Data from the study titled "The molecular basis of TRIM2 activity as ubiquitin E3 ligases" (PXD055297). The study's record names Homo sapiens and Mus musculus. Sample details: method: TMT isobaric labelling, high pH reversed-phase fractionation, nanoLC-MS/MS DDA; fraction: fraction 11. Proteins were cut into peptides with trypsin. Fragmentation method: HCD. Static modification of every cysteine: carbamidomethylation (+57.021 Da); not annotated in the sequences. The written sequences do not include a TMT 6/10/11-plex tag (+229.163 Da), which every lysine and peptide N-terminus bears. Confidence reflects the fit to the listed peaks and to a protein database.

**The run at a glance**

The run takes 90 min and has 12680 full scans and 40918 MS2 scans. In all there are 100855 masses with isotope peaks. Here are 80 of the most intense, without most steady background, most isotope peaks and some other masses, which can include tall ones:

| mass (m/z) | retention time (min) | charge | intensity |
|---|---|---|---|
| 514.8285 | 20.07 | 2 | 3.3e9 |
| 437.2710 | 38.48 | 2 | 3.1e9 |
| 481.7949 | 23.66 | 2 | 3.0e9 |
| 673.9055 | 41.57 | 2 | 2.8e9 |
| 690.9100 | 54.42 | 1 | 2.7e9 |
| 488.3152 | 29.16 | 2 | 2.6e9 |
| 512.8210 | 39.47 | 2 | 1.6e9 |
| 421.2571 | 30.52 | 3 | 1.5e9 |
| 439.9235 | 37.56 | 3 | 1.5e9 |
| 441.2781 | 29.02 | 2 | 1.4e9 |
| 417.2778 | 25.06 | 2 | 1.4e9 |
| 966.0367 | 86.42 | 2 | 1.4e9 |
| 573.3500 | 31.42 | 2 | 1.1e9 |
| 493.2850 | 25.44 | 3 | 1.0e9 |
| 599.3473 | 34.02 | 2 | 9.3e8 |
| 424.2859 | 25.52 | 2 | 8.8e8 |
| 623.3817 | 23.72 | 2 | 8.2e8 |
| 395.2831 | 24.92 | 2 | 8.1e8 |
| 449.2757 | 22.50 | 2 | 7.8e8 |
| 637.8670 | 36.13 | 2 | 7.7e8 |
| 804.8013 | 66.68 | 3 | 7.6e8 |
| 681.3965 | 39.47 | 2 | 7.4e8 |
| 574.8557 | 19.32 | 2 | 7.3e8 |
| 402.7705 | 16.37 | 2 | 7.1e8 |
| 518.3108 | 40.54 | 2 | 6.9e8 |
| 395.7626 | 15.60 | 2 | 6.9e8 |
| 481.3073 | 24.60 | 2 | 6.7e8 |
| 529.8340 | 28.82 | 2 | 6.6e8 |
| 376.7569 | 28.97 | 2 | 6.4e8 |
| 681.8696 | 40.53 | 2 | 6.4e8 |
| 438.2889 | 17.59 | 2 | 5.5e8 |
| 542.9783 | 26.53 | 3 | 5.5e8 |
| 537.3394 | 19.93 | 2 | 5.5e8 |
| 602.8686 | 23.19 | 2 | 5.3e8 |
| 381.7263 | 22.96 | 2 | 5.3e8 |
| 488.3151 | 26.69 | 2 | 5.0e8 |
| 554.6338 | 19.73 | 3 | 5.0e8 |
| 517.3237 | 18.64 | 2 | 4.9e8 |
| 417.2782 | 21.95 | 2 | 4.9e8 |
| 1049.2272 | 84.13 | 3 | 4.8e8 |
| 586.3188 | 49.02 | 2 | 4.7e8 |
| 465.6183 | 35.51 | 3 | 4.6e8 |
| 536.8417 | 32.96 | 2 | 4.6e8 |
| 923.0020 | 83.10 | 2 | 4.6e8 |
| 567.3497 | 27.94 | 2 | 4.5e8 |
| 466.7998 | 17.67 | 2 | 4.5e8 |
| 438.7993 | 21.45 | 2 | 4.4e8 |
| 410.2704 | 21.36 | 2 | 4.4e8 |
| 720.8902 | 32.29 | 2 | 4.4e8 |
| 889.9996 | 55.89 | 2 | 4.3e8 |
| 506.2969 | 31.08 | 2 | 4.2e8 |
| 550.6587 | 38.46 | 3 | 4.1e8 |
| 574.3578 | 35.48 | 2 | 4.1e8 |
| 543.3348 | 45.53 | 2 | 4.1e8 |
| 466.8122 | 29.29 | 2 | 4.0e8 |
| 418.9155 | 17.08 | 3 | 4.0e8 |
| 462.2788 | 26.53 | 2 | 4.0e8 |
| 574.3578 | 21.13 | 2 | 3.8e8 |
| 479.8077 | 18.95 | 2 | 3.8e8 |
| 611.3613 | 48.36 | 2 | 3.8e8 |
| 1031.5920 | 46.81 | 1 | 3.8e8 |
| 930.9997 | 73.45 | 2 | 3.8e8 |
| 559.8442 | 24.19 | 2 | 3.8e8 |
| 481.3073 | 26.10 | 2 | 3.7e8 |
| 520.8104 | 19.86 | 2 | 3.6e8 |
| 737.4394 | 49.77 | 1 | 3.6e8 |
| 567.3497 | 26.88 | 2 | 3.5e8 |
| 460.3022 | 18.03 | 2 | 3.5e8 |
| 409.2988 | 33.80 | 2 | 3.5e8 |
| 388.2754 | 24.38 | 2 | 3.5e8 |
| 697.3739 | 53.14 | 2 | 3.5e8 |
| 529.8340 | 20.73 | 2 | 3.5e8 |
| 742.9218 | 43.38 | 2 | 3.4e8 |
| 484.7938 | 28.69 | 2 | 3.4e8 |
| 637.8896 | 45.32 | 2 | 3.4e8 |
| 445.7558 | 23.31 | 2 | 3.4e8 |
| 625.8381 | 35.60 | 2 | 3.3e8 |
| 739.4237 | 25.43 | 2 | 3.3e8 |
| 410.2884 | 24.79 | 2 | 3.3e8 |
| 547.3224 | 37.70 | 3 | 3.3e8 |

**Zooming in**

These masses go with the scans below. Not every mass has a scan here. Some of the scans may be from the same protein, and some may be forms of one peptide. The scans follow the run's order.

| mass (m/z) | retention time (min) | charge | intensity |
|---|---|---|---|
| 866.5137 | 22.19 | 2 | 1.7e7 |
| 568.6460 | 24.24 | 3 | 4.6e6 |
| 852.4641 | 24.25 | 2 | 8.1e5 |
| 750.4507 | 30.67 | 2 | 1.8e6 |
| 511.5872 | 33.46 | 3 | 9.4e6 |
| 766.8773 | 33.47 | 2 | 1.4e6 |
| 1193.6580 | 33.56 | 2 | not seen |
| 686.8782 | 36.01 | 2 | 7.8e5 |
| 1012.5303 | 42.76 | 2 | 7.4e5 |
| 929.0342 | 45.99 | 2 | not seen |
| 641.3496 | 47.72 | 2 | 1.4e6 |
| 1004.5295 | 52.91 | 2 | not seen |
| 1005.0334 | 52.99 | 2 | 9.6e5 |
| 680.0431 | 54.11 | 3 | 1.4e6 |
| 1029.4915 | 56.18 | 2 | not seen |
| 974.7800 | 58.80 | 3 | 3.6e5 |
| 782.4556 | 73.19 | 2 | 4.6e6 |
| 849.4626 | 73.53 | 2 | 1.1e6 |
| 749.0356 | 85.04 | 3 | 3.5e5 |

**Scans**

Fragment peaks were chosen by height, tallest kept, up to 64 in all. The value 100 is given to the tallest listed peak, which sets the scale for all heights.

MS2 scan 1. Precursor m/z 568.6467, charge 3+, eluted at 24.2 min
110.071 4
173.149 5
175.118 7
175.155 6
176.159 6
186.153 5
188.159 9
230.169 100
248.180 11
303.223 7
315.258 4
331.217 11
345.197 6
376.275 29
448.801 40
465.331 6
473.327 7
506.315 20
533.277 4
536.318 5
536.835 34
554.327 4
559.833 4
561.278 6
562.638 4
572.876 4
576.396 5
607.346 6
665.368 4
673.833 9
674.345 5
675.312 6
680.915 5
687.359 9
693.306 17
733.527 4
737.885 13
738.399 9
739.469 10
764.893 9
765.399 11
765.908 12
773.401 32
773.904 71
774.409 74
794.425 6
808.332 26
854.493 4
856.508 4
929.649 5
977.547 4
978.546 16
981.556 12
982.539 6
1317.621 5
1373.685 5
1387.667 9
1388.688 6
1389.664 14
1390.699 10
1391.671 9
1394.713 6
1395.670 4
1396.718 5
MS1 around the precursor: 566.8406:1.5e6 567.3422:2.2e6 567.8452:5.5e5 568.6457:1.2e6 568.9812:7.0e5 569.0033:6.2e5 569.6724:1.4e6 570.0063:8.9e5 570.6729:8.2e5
Peaks accounted for: 376.275 -> y1 | 733.527 -> y2 | 448.801 -> y3++ | 506.315 -> y4++ | 607.346 -> y6++ | 687.359 -> y7++ | 331.217 -> b1 | 693.306 -> b4 | 808.332 -> b5 | 303.223 -> a1 | 562.638 -> precursor-H2O+++ | 230.169 -> whole tag
First choice: TCSDDYKK (very high, 99%)

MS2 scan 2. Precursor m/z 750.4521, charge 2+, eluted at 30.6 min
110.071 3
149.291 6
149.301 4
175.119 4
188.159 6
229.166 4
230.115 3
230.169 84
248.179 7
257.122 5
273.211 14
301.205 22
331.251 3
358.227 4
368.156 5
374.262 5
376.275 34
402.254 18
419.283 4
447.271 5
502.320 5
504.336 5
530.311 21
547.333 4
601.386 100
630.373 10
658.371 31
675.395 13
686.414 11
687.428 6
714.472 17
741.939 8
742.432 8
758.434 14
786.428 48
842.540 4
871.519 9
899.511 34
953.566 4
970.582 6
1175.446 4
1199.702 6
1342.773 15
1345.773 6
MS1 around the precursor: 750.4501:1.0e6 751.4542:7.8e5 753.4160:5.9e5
Peaks accounted for: 376.275 -> y1 | 504.336 -> y2 | 601.386 -> y3 | 714.472 -> y4 | 842.540 -> y5 | 970.582 -> y6 | 1199.702 -> y8 | 301.205 -> b1 | 402.254 -> b2 | 530.311 -> b3 | 658.371 -> b4 | 786.428 -> b5 | 899.511 -> b6 | 953.566 -> y6-NH3 | 273.211 -> a1 | 374.262 -> a2 | 502.320 -> a3 | 630.373 -> a4 | 758.434 -> a5 | 871.519 -> a6 | 741.939 -> precursor-NH3++ | 230.115 -> TQ internal | 257.122 -> QQ internal | 230.169 -> whole tag
First choice: ATQQQLPQK (very high, 99%)

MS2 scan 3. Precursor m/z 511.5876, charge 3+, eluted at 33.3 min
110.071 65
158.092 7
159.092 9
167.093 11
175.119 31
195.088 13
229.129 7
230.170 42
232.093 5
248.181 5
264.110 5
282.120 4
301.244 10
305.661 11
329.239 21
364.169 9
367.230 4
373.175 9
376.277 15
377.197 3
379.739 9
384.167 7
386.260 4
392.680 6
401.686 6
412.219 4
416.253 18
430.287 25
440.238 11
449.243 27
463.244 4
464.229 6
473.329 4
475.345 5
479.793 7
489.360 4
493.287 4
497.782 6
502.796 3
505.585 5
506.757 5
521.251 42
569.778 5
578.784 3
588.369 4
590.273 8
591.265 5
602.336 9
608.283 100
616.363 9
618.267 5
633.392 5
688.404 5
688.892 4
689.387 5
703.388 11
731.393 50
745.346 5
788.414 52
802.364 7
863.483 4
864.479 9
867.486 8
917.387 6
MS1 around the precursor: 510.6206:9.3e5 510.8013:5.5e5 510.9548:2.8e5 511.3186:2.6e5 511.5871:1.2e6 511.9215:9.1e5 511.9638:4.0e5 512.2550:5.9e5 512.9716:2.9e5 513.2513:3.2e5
Peaks accounted for: 175.119 -> y1 | 377.197 -> y3 | 464.229 -> y4 | 521.251 -> y5 | 608.283 -> y6 | 745.346 -> y7 | 373.175 -> y7++ | 802.364 -> y8 | 401.686 -> y8++ | 917.387 -> y9 | 329.239 -> b1 | 430.287 -> b2 | 616.363 -> b3 | 731.393 -> b4 | 788.414 -> b5 | 463.244 -> b6++ | 506.757 -> b7++ | 578.784 -> b9++ | 158.092 -> y1-NH3 | 229.129 -> y2-NH3 | 590.273 -> y6-H2O | 364.169 -> y7-H2O++ | 392.680 -> y8-H2O++ | 569.778 -> b9-H2O++ | 301.244 -> a1 | 588.369 -> a3 | 505.585 -> precursor-H2O+++ | 167.093 -> GH-CO internal | 195.088 -> GH internal | 232.093 -> SGS internal | 264.110 -> GHS-H2O internal | 282.120 -> GHS internal | 110.071 -> immonium H | 159.092 -> immonium W | 230.170 -> whole tag
First choice: VTWDGHSGSMAR (very high, 99%)

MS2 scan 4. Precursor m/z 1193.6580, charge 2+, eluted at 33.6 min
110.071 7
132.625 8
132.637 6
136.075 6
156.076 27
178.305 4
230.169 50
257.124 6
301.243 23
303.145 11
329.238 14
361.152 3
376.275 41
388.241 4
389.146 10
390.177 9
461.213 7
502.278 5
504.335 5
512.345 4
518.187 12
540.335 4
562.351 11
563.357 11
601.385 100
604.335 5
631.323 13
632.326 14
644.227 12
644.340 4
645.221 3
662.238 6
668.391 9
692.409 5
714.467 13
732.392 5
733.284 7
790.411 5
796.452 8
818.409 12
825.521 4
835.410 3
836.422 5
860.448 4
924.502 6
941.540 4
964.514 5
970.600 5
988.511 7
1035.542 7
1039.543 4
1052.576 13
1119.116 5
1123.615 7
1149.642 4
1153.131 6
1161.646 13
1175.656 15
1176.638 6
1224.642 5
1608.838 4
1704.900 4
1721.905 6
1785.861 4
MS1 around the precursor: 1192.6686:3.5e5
Relative to scan 2, the neutral mass is about 886.41 Da heavier. The peaks in common include scan 2's y1, y2, y3 and y4.
Peaks accounted for: 376.275 -> y1 | 504.335 -> y2 | 601.385 -> y3 | 714.467 -> y4 | 329.238 -> b1 | 604.335 -> b3 | 732.392 -> b4 | 860.448 -> b5 | 988.511 -> b6 | 540.335 -> b3-CH4SO | 668.391 -> b4-CH4SO | 796.452 -> b5-CH4SO | 1608.838 -> b12-CH4SO | 1721.905 -> b13-CH4SO | 301.243 -> a1 | 1161.646 -> precursor-CH4SO++ | 230.169 -> whole tag
First choice: VM[+15.9949]QQQQQATQQQLPQK (high, 90%)

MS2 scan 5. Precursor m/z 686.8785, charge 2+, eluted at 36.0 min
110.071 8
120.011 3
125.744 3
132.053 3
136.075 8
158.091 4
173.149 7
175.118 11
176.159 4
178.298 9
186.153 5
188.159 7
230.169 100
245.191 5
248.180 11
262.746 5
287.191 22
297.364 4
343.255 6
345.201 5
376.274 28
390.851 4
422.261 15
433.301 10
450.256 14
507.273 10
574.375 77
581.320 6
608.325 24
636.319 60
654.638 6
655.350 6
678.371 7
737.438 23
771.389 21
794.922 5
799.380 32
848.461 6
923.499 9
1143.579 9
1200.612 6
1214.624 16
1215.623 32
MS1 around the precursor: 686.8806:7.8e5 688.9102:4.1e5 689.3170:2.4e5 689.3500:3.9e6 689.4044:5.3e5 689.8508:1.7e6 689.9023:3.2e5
Peaks accounted for: 376.274 -> y1 | 574.375 -> y3 | 737.438 -> y4 | 923.499 -> y6 | 287.191 -> b1 | 450.256 -> b2 | 507.273 -> b3 | 636.319 -> b4 | 799.380 -> b5 | 848.461 -> y5-H2O | 422.261 -> a2 | 608.325 -> a4 | 771.389 -> a5 | 678.371 -> precursor-NH3++ | 136.075 -> immonium Y | 230.169 -> whole tag
First choice: GYGEYPTK (very high, 99%)

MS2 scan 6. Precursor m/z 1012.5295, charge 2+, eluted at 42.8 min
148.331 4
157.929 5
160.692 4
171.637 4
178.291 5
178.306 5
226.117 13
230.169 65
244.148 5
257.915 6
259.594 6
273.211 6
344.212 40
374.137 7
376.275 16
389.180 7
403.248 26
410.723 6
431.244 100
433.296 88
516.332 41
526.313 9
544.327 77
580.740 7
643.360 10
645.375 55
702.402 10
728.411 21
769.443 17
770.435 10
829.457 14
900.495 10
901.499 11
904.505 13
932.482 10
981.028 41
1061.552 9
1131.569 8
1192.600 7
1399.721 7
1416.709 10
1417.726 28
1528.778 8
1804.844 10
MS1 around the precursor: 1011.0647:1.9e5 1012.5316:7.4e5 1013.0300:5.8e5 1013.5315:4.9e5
Peaks accounted for: 376.275 -> y1 | 433.296 -> y2 | 645.375 -> y4 | 344.212 -> b1 | 431.244 -> b2 | 544.327 -> b3 | 769.443 -> b5 | 728.411 -> y5-CH4SO | 829.457 -> y6-CH4SO | 900.495 -> y7-CH4SO | 526.313 -> b3-H2O | 403.248 -> a2 | 516.332 -> a3 | 226.117 -> PQ internal | 389.180 -> PQY internal | 230.169 -> whole tag | 901.499 -> y7-CH4SO isotope
First choice: NSLPQYQATM[+15.9949]PDGK (very high, 99%)

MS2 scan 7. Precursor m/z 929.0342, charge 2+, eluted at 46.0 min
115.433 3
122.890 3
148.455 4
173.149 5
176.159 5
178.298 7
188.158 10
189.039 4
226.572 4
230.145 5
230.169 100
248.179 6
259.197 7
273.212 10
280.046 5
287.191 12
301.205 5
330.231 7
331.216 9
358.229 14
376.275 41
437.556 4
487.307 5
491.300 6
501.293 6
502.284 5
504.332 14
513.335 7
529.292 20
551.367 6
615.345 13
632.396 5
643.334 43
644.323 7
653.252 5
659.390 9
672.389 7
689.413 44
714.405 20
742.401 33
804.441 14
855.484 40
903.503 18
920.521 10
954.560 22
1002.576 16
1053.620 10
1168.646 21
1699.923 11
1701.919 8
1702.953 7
Peaks accounted for: 376.275 -> y1 | 504.332 -> y2 | 632.396 -> y3 | 689.413 -> y4 | 804.441 -> y5 | 903.503 -> y6 | 1002.576 -> y7 | 287.191 -> b1 | 358.229 -> b2 | 529.292 -> b4 | 643.334 -> b5 | 742.401 -> b6 | 855.484 -> b7 | 954.560 -> b8 | 1053.620 -> b9 | 1168.646 -> b10 | 487.307 -> y2-NH3 | 672.389 -> y4-NH3 | 259.197 -> a1 | 330.231 -> a2 | 501.293 -> a4 | 714.405 -> a6 | 920.521 -> precursor-NH3++ | 230.169 -> whole tag
First choice: GAGNNVLVVDGQQK (very high, 99%)

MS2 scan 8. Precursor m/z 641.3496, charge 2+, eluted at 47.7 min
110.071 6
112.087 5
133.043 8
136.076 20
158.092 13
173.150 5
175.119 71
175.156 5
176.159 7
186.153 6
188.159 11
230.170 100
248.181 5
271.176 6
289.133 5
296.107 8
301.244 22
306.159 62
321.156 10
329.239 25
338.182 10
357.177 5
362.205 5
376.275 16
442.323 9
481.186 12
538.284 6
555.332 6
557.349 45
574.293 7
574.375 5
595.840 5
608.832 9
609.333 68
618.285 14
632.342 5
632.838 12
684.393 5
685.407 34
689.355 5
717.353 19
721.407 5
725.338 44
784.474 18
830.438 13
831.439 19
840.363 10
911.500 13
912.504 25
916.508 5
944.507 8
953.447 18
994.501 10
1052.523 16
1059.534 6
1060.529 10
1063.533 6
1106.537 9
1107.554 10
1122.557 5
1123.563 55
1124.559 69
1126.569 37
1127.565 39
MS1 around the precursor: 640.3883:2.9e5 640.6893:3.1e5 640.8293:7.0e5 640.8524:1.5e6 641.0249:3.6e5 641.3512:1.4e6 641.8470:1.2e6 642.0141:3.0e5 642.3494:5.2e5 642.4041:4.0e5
Peaks accounted for: 175.119 -> y1 | 338.182 -> y2 | 725.338 -> y5 | 840.363 -> y6 | 953.447 -> y7 | 329.239 -> b1 | 442.323 -> b2 | 557.349 -> b3 | 685.407 -> b4 | 784.474 -> b5 | 944.507 -> b6 | 158.092 -> y1-NH3 | 321.156 -> y2-NH3 | 481.186 -> y3-NH3 | 301.244 -> a1 | 916.508 -> a6 | 632.342 -> precursor-H2O++ | 632.838 -> precursor-NH3++ | 357.177 -> LDQ internal | 112.087 -> immonium R-NH3 | 133.043 -> immonium C(cam) | 136.076 -> immonium Y | 230.170 -> whole tag
First choice: VLDQVCYR (high, 90%)

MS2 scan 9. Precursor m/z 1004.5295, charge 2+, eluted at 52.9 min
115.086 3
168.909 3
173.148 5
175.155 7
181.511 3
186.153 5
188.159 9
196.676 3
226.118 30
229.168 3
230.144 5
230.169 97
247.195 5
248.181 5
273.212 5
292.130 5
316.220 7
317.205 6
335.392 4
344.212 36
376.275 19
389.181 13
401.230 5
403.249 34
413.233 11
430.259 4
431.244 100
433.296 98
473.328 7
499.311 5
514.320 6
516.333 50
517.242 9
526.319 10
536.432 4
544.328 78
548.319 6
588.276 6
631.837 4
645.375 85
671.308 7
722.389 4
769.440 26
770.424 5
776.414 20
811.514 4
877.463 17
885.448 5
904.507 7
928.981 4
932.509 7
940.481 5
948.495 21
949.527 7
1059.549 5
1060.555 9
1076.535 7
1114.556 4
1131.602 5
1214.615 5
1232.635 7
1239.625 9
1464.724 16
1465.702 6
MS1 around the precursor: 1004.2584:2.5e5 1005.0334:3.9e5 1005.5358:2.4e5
Relative to scan 6, this peptide measures about 16.00 Da lighter. Recurring here: scan 6's b1, b2, b3, b5, y1, y2 and y4.
Peaks accounted for: 376.275 -> y1 | 433.296 -> y2 | 548.319 -> y3 | 645.375 -> y4 | 776.414 -> y5 | 877.463 -> y6 | 948.495 -> y7 | 1239.625 -> y9 | 1464.724 -> y11 | 344.212 -> b1 | 431.244 -> b2 | 544.328 -> b3 | 769.440 -> b5 | 932.509 -> b6 | 1060.555 -> b7 | 1131.602 -> b8 | 1232.635 -> b9 | 413.233 -> b2-H2O | 526.319 -> b3-H2O | 1114.556 -> b8-NH3 | 1214.615 -> b9-H2O | 316.220 -> a1 | 403.249 -> a2 | 516.333 -> a3 | 904.507 -> a6 | 226.118 -> PQ internal | 292.130 -> QY internal | 389.181 -> PQY internal | 517.242 -> PQYQ internal | 588.276 -> PQYQA internal | 230.169 -> whole tag
First choice: NSLPQYQATMPDGK (very high, 99%)

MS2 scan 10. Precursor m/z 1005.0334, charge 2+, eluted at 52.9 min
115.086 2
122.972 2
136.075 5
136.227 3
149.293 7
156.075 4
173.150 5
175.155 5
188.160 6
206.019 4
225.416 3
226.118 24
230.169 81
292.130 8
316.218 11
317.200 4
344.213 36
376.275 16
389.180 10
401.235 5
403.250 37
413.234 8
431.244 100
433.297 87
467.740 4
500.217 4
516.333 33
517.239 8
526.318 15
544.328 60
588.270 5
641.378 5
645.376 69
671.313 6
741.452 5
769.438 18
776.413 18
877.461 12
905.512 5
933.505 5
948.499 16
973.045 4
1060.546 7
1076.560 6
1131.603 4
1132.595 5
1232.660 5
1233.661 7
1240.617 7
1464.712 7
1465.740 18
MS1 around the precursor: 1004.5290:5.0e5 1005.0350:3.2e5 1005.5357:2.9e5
Peaks accounted for: 376.275 -> y1 | 433.297 -> y2 | 645.376 -> y4 | 776.413 -> y5 | 877.461 -> y6 | 948.499 -> y7 | 1076.560 -> y8 | 344.213 -> b1 | 431.244 -> b2 | 544.328 -> b3 | 641.378 -> b4 | 769.438 -> b5 | 1131.603 -> b8 | 413.234 -> b2-H2O | 526.318 -> b3-H2O | 316.218 -> a1 | 403.250 -> a2 | 516.333 -> a3 | 226.118 -> PQ internal | 292.130 -> QY internal | 389.180 -> PQY internal | 517.239 -> PQYQ internal | 136.075 -> immonium Y | 230.169 -> whole tag
First choice: NSLPQYQATMPDGK as its M+1 isotope (very high, 99%)

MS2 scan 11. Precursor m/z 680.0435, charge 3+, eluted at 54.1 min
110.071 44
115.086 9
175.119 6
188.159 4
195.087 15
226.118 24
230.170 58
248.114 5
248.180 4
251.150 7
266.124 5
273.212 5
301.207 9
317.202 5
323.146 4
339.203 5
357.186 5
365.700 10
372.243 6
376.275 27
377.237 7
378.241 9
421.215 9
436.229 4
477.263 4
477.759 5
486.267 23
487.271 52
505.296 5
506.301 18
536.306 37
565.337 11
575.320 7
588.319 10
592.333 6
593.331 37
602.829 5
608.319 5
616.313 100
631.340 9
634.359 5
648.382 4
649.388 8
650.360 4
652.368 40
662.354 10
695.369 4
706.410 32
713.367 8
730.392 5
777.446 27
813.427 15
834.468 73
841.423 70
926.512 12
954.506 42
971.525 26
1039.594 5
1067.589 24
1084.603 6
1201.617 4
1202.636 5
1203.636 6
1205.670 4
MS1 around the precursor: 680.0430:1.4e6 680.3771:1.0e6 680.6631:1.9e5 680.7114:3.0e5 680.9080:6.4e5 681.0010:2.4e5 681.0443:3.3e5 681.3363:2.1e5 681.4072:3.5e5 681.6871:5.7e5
Peaks accounted for: 376.275 -> y1 | 536.306 -> y2 | 649.388 -> y3 | 706.410 -> y4 | 777.446 -> y5 | 834.468 -> y6 | 971.525 -> y7 | 486.267 -> y7++ | 1084.603 -> y8 | 301.207 -> b1 | 372.243 -> b2 | 487.271 -> b3 | 616.313 -> b4 | 713.367 -> b5 | 841.423 -> b6 | 954.506 -> b7 | 1067.589 -> b8 | 602.829 -> b9++ | 631.340 -> b10++ | 695.369 -> b12++ | 477.759 -> y7-NH3++ | 273.212 -> a1 | 588.319 -> a4 | 813.427 -> a6 | 926.512 -> a7 | 1039.594 -> a8 | 195.087 -> HG internal | 226.118 -> PQ internal | 251.150 -> LH internal | 266.124 -> HGA internal | 323.146 -> HGAG internal | 339.203 -> PQL internal | 110.071 -> immonium H | 230.170 -> whole tag
First choice: AADEPQLLHGAGICK (very high, 99%)

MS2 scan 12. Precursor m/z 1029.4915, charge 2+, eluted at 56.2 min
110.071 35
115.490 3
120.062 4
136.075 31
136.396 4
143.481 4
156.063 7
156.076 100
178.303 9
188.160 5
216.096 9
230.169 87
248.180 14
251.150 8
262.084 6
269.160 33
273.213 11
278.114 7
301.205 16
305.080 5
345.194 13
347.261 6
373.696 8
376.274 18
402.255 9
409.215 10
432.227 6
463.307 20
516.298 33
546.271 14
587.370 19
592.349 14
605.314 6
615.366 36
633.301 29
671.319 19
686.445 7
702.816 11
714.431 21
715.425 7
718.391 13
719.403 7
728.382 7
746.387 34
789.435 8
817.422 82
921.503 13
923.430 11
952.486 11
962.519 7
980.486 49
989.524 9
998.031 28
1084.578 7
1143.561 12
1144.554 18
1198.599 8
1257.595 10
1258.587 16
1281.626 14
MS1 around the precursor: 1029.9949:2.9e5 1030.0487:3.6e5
Peaks accounted for: 156.076 -> y1 | 269.160 -> y2 | 345.194 -> b1 | 432.227 -> b2 | 546.271 -> b3 | 633.301 -> b4 | 746.387 -> b5 | 817.422 -> b6 | 980.486 -> b7 | 1257.595 -> b9 | 251.150 -> y2-H2O | 728.382 -> b5-H2O | 718.391 -> a5 | 952.486 -> a7 | 216.096 -> ASG internal | 262.084 -> NM[+15.9949] internal | 278.114 -> YN internal | 110.071 -> immonium H | 136.075 -> immonium Y | 230.169 -> whole tag
First choice: DSNSLAYYNM[+15.9949]ASGAVIH (very high, 99%)

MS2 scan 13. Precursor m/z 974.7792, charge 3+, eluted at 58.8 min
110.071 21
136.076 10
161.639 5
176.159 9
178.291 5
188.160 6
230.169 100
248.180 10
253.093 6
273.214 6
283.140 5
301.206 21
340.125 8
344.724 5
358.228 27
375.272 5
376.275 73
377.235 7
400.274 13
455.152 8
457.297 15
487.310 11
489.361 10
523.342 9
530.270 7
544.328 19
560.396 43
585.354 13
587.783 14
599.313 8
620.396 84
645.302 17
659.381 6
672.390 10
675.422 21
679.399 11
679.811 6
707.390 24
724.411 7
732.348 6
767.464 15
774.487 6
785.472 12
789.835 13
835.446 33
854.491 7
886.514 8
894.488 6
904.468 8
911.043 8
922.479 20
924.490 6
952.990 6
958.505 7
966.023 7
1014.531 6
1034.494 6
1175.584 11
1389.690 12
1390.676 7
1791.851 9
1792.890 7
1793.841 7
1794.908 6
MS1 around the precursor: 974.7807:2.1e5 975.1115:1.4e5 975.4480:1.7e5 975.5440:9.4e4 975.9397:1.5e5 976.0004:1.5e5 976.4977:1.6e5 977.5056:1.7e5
Peaks accounted for: 376.275 -> y1 | 523.342 -> y2 | 620.396 -> y3 | 767.464 -> y4 | 854.491 -> y5 | 1014.531 -> y6 | 301.206 -> b1 | 400.274 -> b2 | 487.310 -> b3 | 544.328 -> b4 | 707.390 -> b5 | 835.446 -> b6 | 922.479 -> b7 | 530.270 -> b8++ | 587.783 -> b9++ | 645.302 -> b10++ | 789.835 -> b13++ | 904.468 -> b7-H2O | 679.811 -> b11-H2O++ | 273.214 -> a1 | 679.399 -> a5 | 894.488 -> a7 | 253.093 -> HD internal | 340.125 -> SHD internal | 455.152 -> SHDD internal | 110.071 -> immonium H | 136.076 -> immonium Y | 230.169 -> whole tag
First choice: AVSGYQSHDDSSDNSECSFPFK (very high, 99%)

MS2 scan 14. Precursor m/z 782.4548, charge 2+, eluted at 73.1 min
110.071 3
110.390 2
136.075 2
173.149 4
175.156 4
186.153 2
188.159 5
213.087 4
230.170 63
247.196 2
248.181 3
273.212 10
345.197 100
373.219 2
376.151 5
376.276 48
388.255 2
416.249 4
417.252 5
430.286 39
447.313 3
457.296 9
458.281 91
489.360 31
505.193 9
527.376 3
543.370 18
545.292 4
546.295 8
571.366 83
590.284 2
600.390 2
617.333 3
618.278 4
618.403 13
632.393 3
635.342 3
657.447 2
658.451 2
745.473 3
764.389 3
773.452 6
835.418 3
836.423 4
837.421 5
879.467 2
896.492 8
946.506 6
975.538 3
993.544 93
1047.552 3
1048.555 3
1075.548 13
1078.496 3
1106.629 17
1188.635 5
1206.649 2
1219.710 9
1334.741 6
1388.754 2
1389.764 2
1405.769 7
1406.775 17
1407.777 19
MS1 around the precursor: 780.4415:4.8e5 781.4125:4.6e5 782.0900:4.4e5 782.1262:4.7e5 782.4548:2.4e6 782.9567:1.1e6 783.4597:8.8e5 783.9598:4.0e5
Peaks accounted for: 376.276 -> y1 | 489.360 -> y2 | 618.403 -> y3 | 896.492 -> y5 | 993.544 -> y6 | 1106.629 -> y7 | 1219.710 -> y8 | 345.197 -> b1 | 458.281 -> b2 | 571.366 -> b3 | 946.506 -> b6 | 1075.548 -> b7 | 1188.635 -> b8 | 600.390 -> y3-H2O | 879.467 -> y5-NH3 | 975.538 -> y6-H2O | 430.286 -> a2 | 543.370 -> a3 | 1047.552 -> a7 | 773.452 -> precursor-H2O++ | 213.087 -> PD internal | 376.151 -> PDY internal | 505.193 -> PDYE internal | 618.278 -> PDYEL internal | 136.075 -> immonium Y | 230.170 -> whole tag | 1048.555 -> a7 isotope
First choice: DILPDYELK (very high, 99%)

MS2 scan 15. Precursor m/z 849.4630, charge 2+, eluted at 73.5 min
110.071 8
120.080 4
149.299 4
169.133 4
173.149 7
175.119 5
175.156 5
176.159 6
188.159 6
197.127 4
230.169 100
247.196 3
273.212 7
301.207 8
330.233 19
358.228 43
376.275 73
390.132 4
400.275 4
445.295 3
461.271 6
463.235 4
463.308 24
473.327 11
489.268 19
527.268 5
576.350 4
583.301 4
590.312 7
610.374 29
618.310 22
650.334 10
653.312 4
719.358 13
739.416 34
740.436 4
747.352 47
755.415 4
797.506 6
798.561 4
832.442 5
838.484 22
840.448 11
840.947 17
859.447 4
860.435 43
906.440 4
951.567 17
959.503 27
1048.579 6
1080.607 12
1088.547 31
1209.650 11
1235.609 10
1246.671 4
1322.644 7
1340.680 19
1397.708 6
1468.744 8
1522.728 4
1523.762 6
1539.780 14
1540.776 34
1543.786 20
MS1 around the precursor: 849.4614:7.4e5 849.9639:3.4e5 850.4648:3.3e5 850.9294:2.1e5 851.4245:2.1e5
Peaks accounted for: 376.275 -> y1 | 463.308 -> y2 | 610.374 -> y3 | 739.416 -> y4 | 838.484 -> y5 | 951.567 -> y6 | 1080.607 -> y7 | 1209.650 -> y8 | 1340.680 -> y9 | 358.228 -> b1 | 489.268 -> b2 | 618.310 -> b3 | 747.352 -> b4 | 860.435 -> b5 | 959.503 -> b6 | 1088.547 -> b7 | 1235.609 -> b8 | 1322.644 -> b9 | 445.295 -> y2-H2O | 330.233 -> a1 | 461.271 -> a2 | 590.312 -> a3 | 719.358 -> a4 | 832.442 -> a5 | 840.448 -> precursor-H2O++ | 840.947 -> precursor-NH3++ | 390.132 -> MEE internal | 120.080 -> immonium F | 230.169 -> whole tag
First choice: QMEELVEFSK (very high, 99%)

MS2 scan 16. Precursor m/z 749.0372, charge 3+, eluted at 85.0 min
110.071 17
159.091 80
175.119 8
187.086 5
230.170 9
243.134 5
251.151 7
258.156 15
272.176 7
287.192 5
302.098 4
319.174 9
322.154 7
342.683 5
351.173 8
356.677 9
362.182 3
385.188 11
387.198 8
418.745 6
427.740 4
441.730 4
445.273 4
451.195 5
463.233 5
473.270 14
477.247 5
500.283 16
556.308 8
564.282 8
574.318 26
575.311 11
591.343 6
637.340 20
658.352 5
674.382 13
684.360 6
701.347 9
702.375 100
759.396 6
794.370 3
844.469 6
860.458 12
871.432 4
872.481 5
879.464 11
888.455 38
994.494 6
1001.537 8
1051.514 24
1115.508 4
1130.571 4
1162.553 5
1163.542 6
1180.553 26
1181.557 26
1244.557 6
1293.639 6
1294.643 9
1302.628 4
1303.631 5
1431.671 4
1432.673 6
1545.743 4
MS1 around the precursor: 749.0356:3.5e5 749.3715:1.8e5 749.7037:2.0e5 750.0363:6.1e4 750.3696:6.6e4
Peaks accounted for: 175.119 -> y1 | 322.154 -> y2 | 451.195 -> y3 | 564.282 -> y4 | 351.173 -> y5++ | 1115.508 -> y9 | 1244.557 -> y10 | 287.192 -> b1 | 473.270 -> b2 | 574.318 -> b3 | 702.375 -> b4 | 888.455 -> b5 | 1001.537 -> b6 | 1130.571 -> b7 | 1302.628 -> b9 | 1431.671 -> b10 | 258.156 -> y2-CH4SO | 387.198 -> y3-CH4SO | 500.283 -> y4-CH4SO | 637.340 -> y5-CH4SO | 319.174 -> y5-CH4SO++ | 879.464 -> y7-CH4SO | 463.233 -> y7-H2O++ | 994.494 -> y8-CH4SO | 1051.514 -> y9-CH4SO | 1180.553 -> y10-CH4SO | 1293.639 -> y11-CH4SO | 556.308 -> b3-H2O | 684.360 -> b4-H2O | 871.432 -> b5-NH3 | 445.273 -> a2 | 674.382 -> a4 | 860.458 -> a5 | 243.134 -> IE internal | 251.151 -> LH internal | 302.098 -> EGD internal | 110.071 -> immonium H | 159.091 -> immonium W | 230.170 -> whole tag | 1181.557 -> y10-CH4SO isotope | 1294.643 -> y11-CH4SO isotope | 1303.631 -> b9 isotope | 1432.673 -> b10 isotope
First choice: GWTQWIEGDELHLEM[+15.9949]R (very high, 99%)

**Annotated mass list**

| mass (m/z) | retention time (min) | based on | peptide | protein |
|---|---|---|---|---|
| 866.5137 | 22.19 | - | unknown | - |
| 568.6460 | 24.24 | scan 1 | TCSDDYKK | Zmym2 |
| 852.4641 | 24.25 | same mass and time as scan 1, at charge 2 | TCSDDYKK | Zmym2 |
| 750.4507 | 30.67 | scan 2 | ATQQQLPQK | Sf3a1 |
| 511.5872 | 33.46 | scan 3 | VTWDGHSGSMAR | Sf3a1 |
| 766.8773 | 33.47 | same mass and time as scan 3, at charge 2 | VTWDGHSGSMAR | Sf3a1 |
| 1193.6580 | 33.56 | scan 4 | VM[+15.9949]QQQQQATQQQLPQK | Sf3a1 |
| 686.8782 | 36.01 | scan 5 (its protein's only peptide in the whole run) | GYGEYPTK | Tbc1d31 (rests on one peptide) |
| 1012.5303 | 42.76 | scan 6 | NSLPQYQATM[+15.9949]PDGK | Zmym2 |
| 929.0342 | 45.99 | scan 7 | GAGNNVLVVDGQQK | Zmym2 |
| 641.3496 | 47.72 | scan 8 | VLDQVCYR | Sf3a1 |
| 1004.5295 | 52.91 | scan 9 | NSLPQYQATMPDGK | Zmym2 |
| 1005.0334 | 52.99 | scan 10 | NSLPQYQATMPDGK as its M+1 isotope | Zmym2 |
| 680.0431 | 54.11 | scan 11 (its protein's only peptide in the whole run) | AADEPQLLHGAGICK | Lin28a (rests on one peptide) |
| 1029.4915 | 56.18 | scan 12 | DSNSLAYYNM[+15.9949]ASGAVIH | Sf3a1 |
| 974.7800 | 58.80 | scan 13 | AVSGYQSHDDSSDNSECSFPFK | Zmym2 |
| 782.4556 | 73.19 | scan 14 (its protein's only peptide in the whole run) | DILPDYELK | Gabbr1 (rests on one peptide) |
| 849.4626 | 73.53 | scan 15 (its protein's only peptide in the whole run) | QMEELVEFSK | Tmem62 (rests on one peptide) |
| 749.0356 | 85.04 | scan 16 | GWTQWIEGDELHLEM[+15.9949]R | Rbp1 |

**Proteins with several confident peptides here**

- Scans 1, 6, 7, 9, 10 and 13: 4 peptides of Zinc finger MYM-type protein 2 (Zmym2, Q9CU65). These scans cover residues 477-490, 589-602, 665-672 and 1049-1070 of its 1376 residues.
- Scans 2, 3, 4, 8 and 12: 5 peptides of Splicing factor 3A subunit 1 (Sf3a1, Q8K4Z5). These scans cover residues 116-131, 239-246, 498-509 and 764-780 of its 791 residues.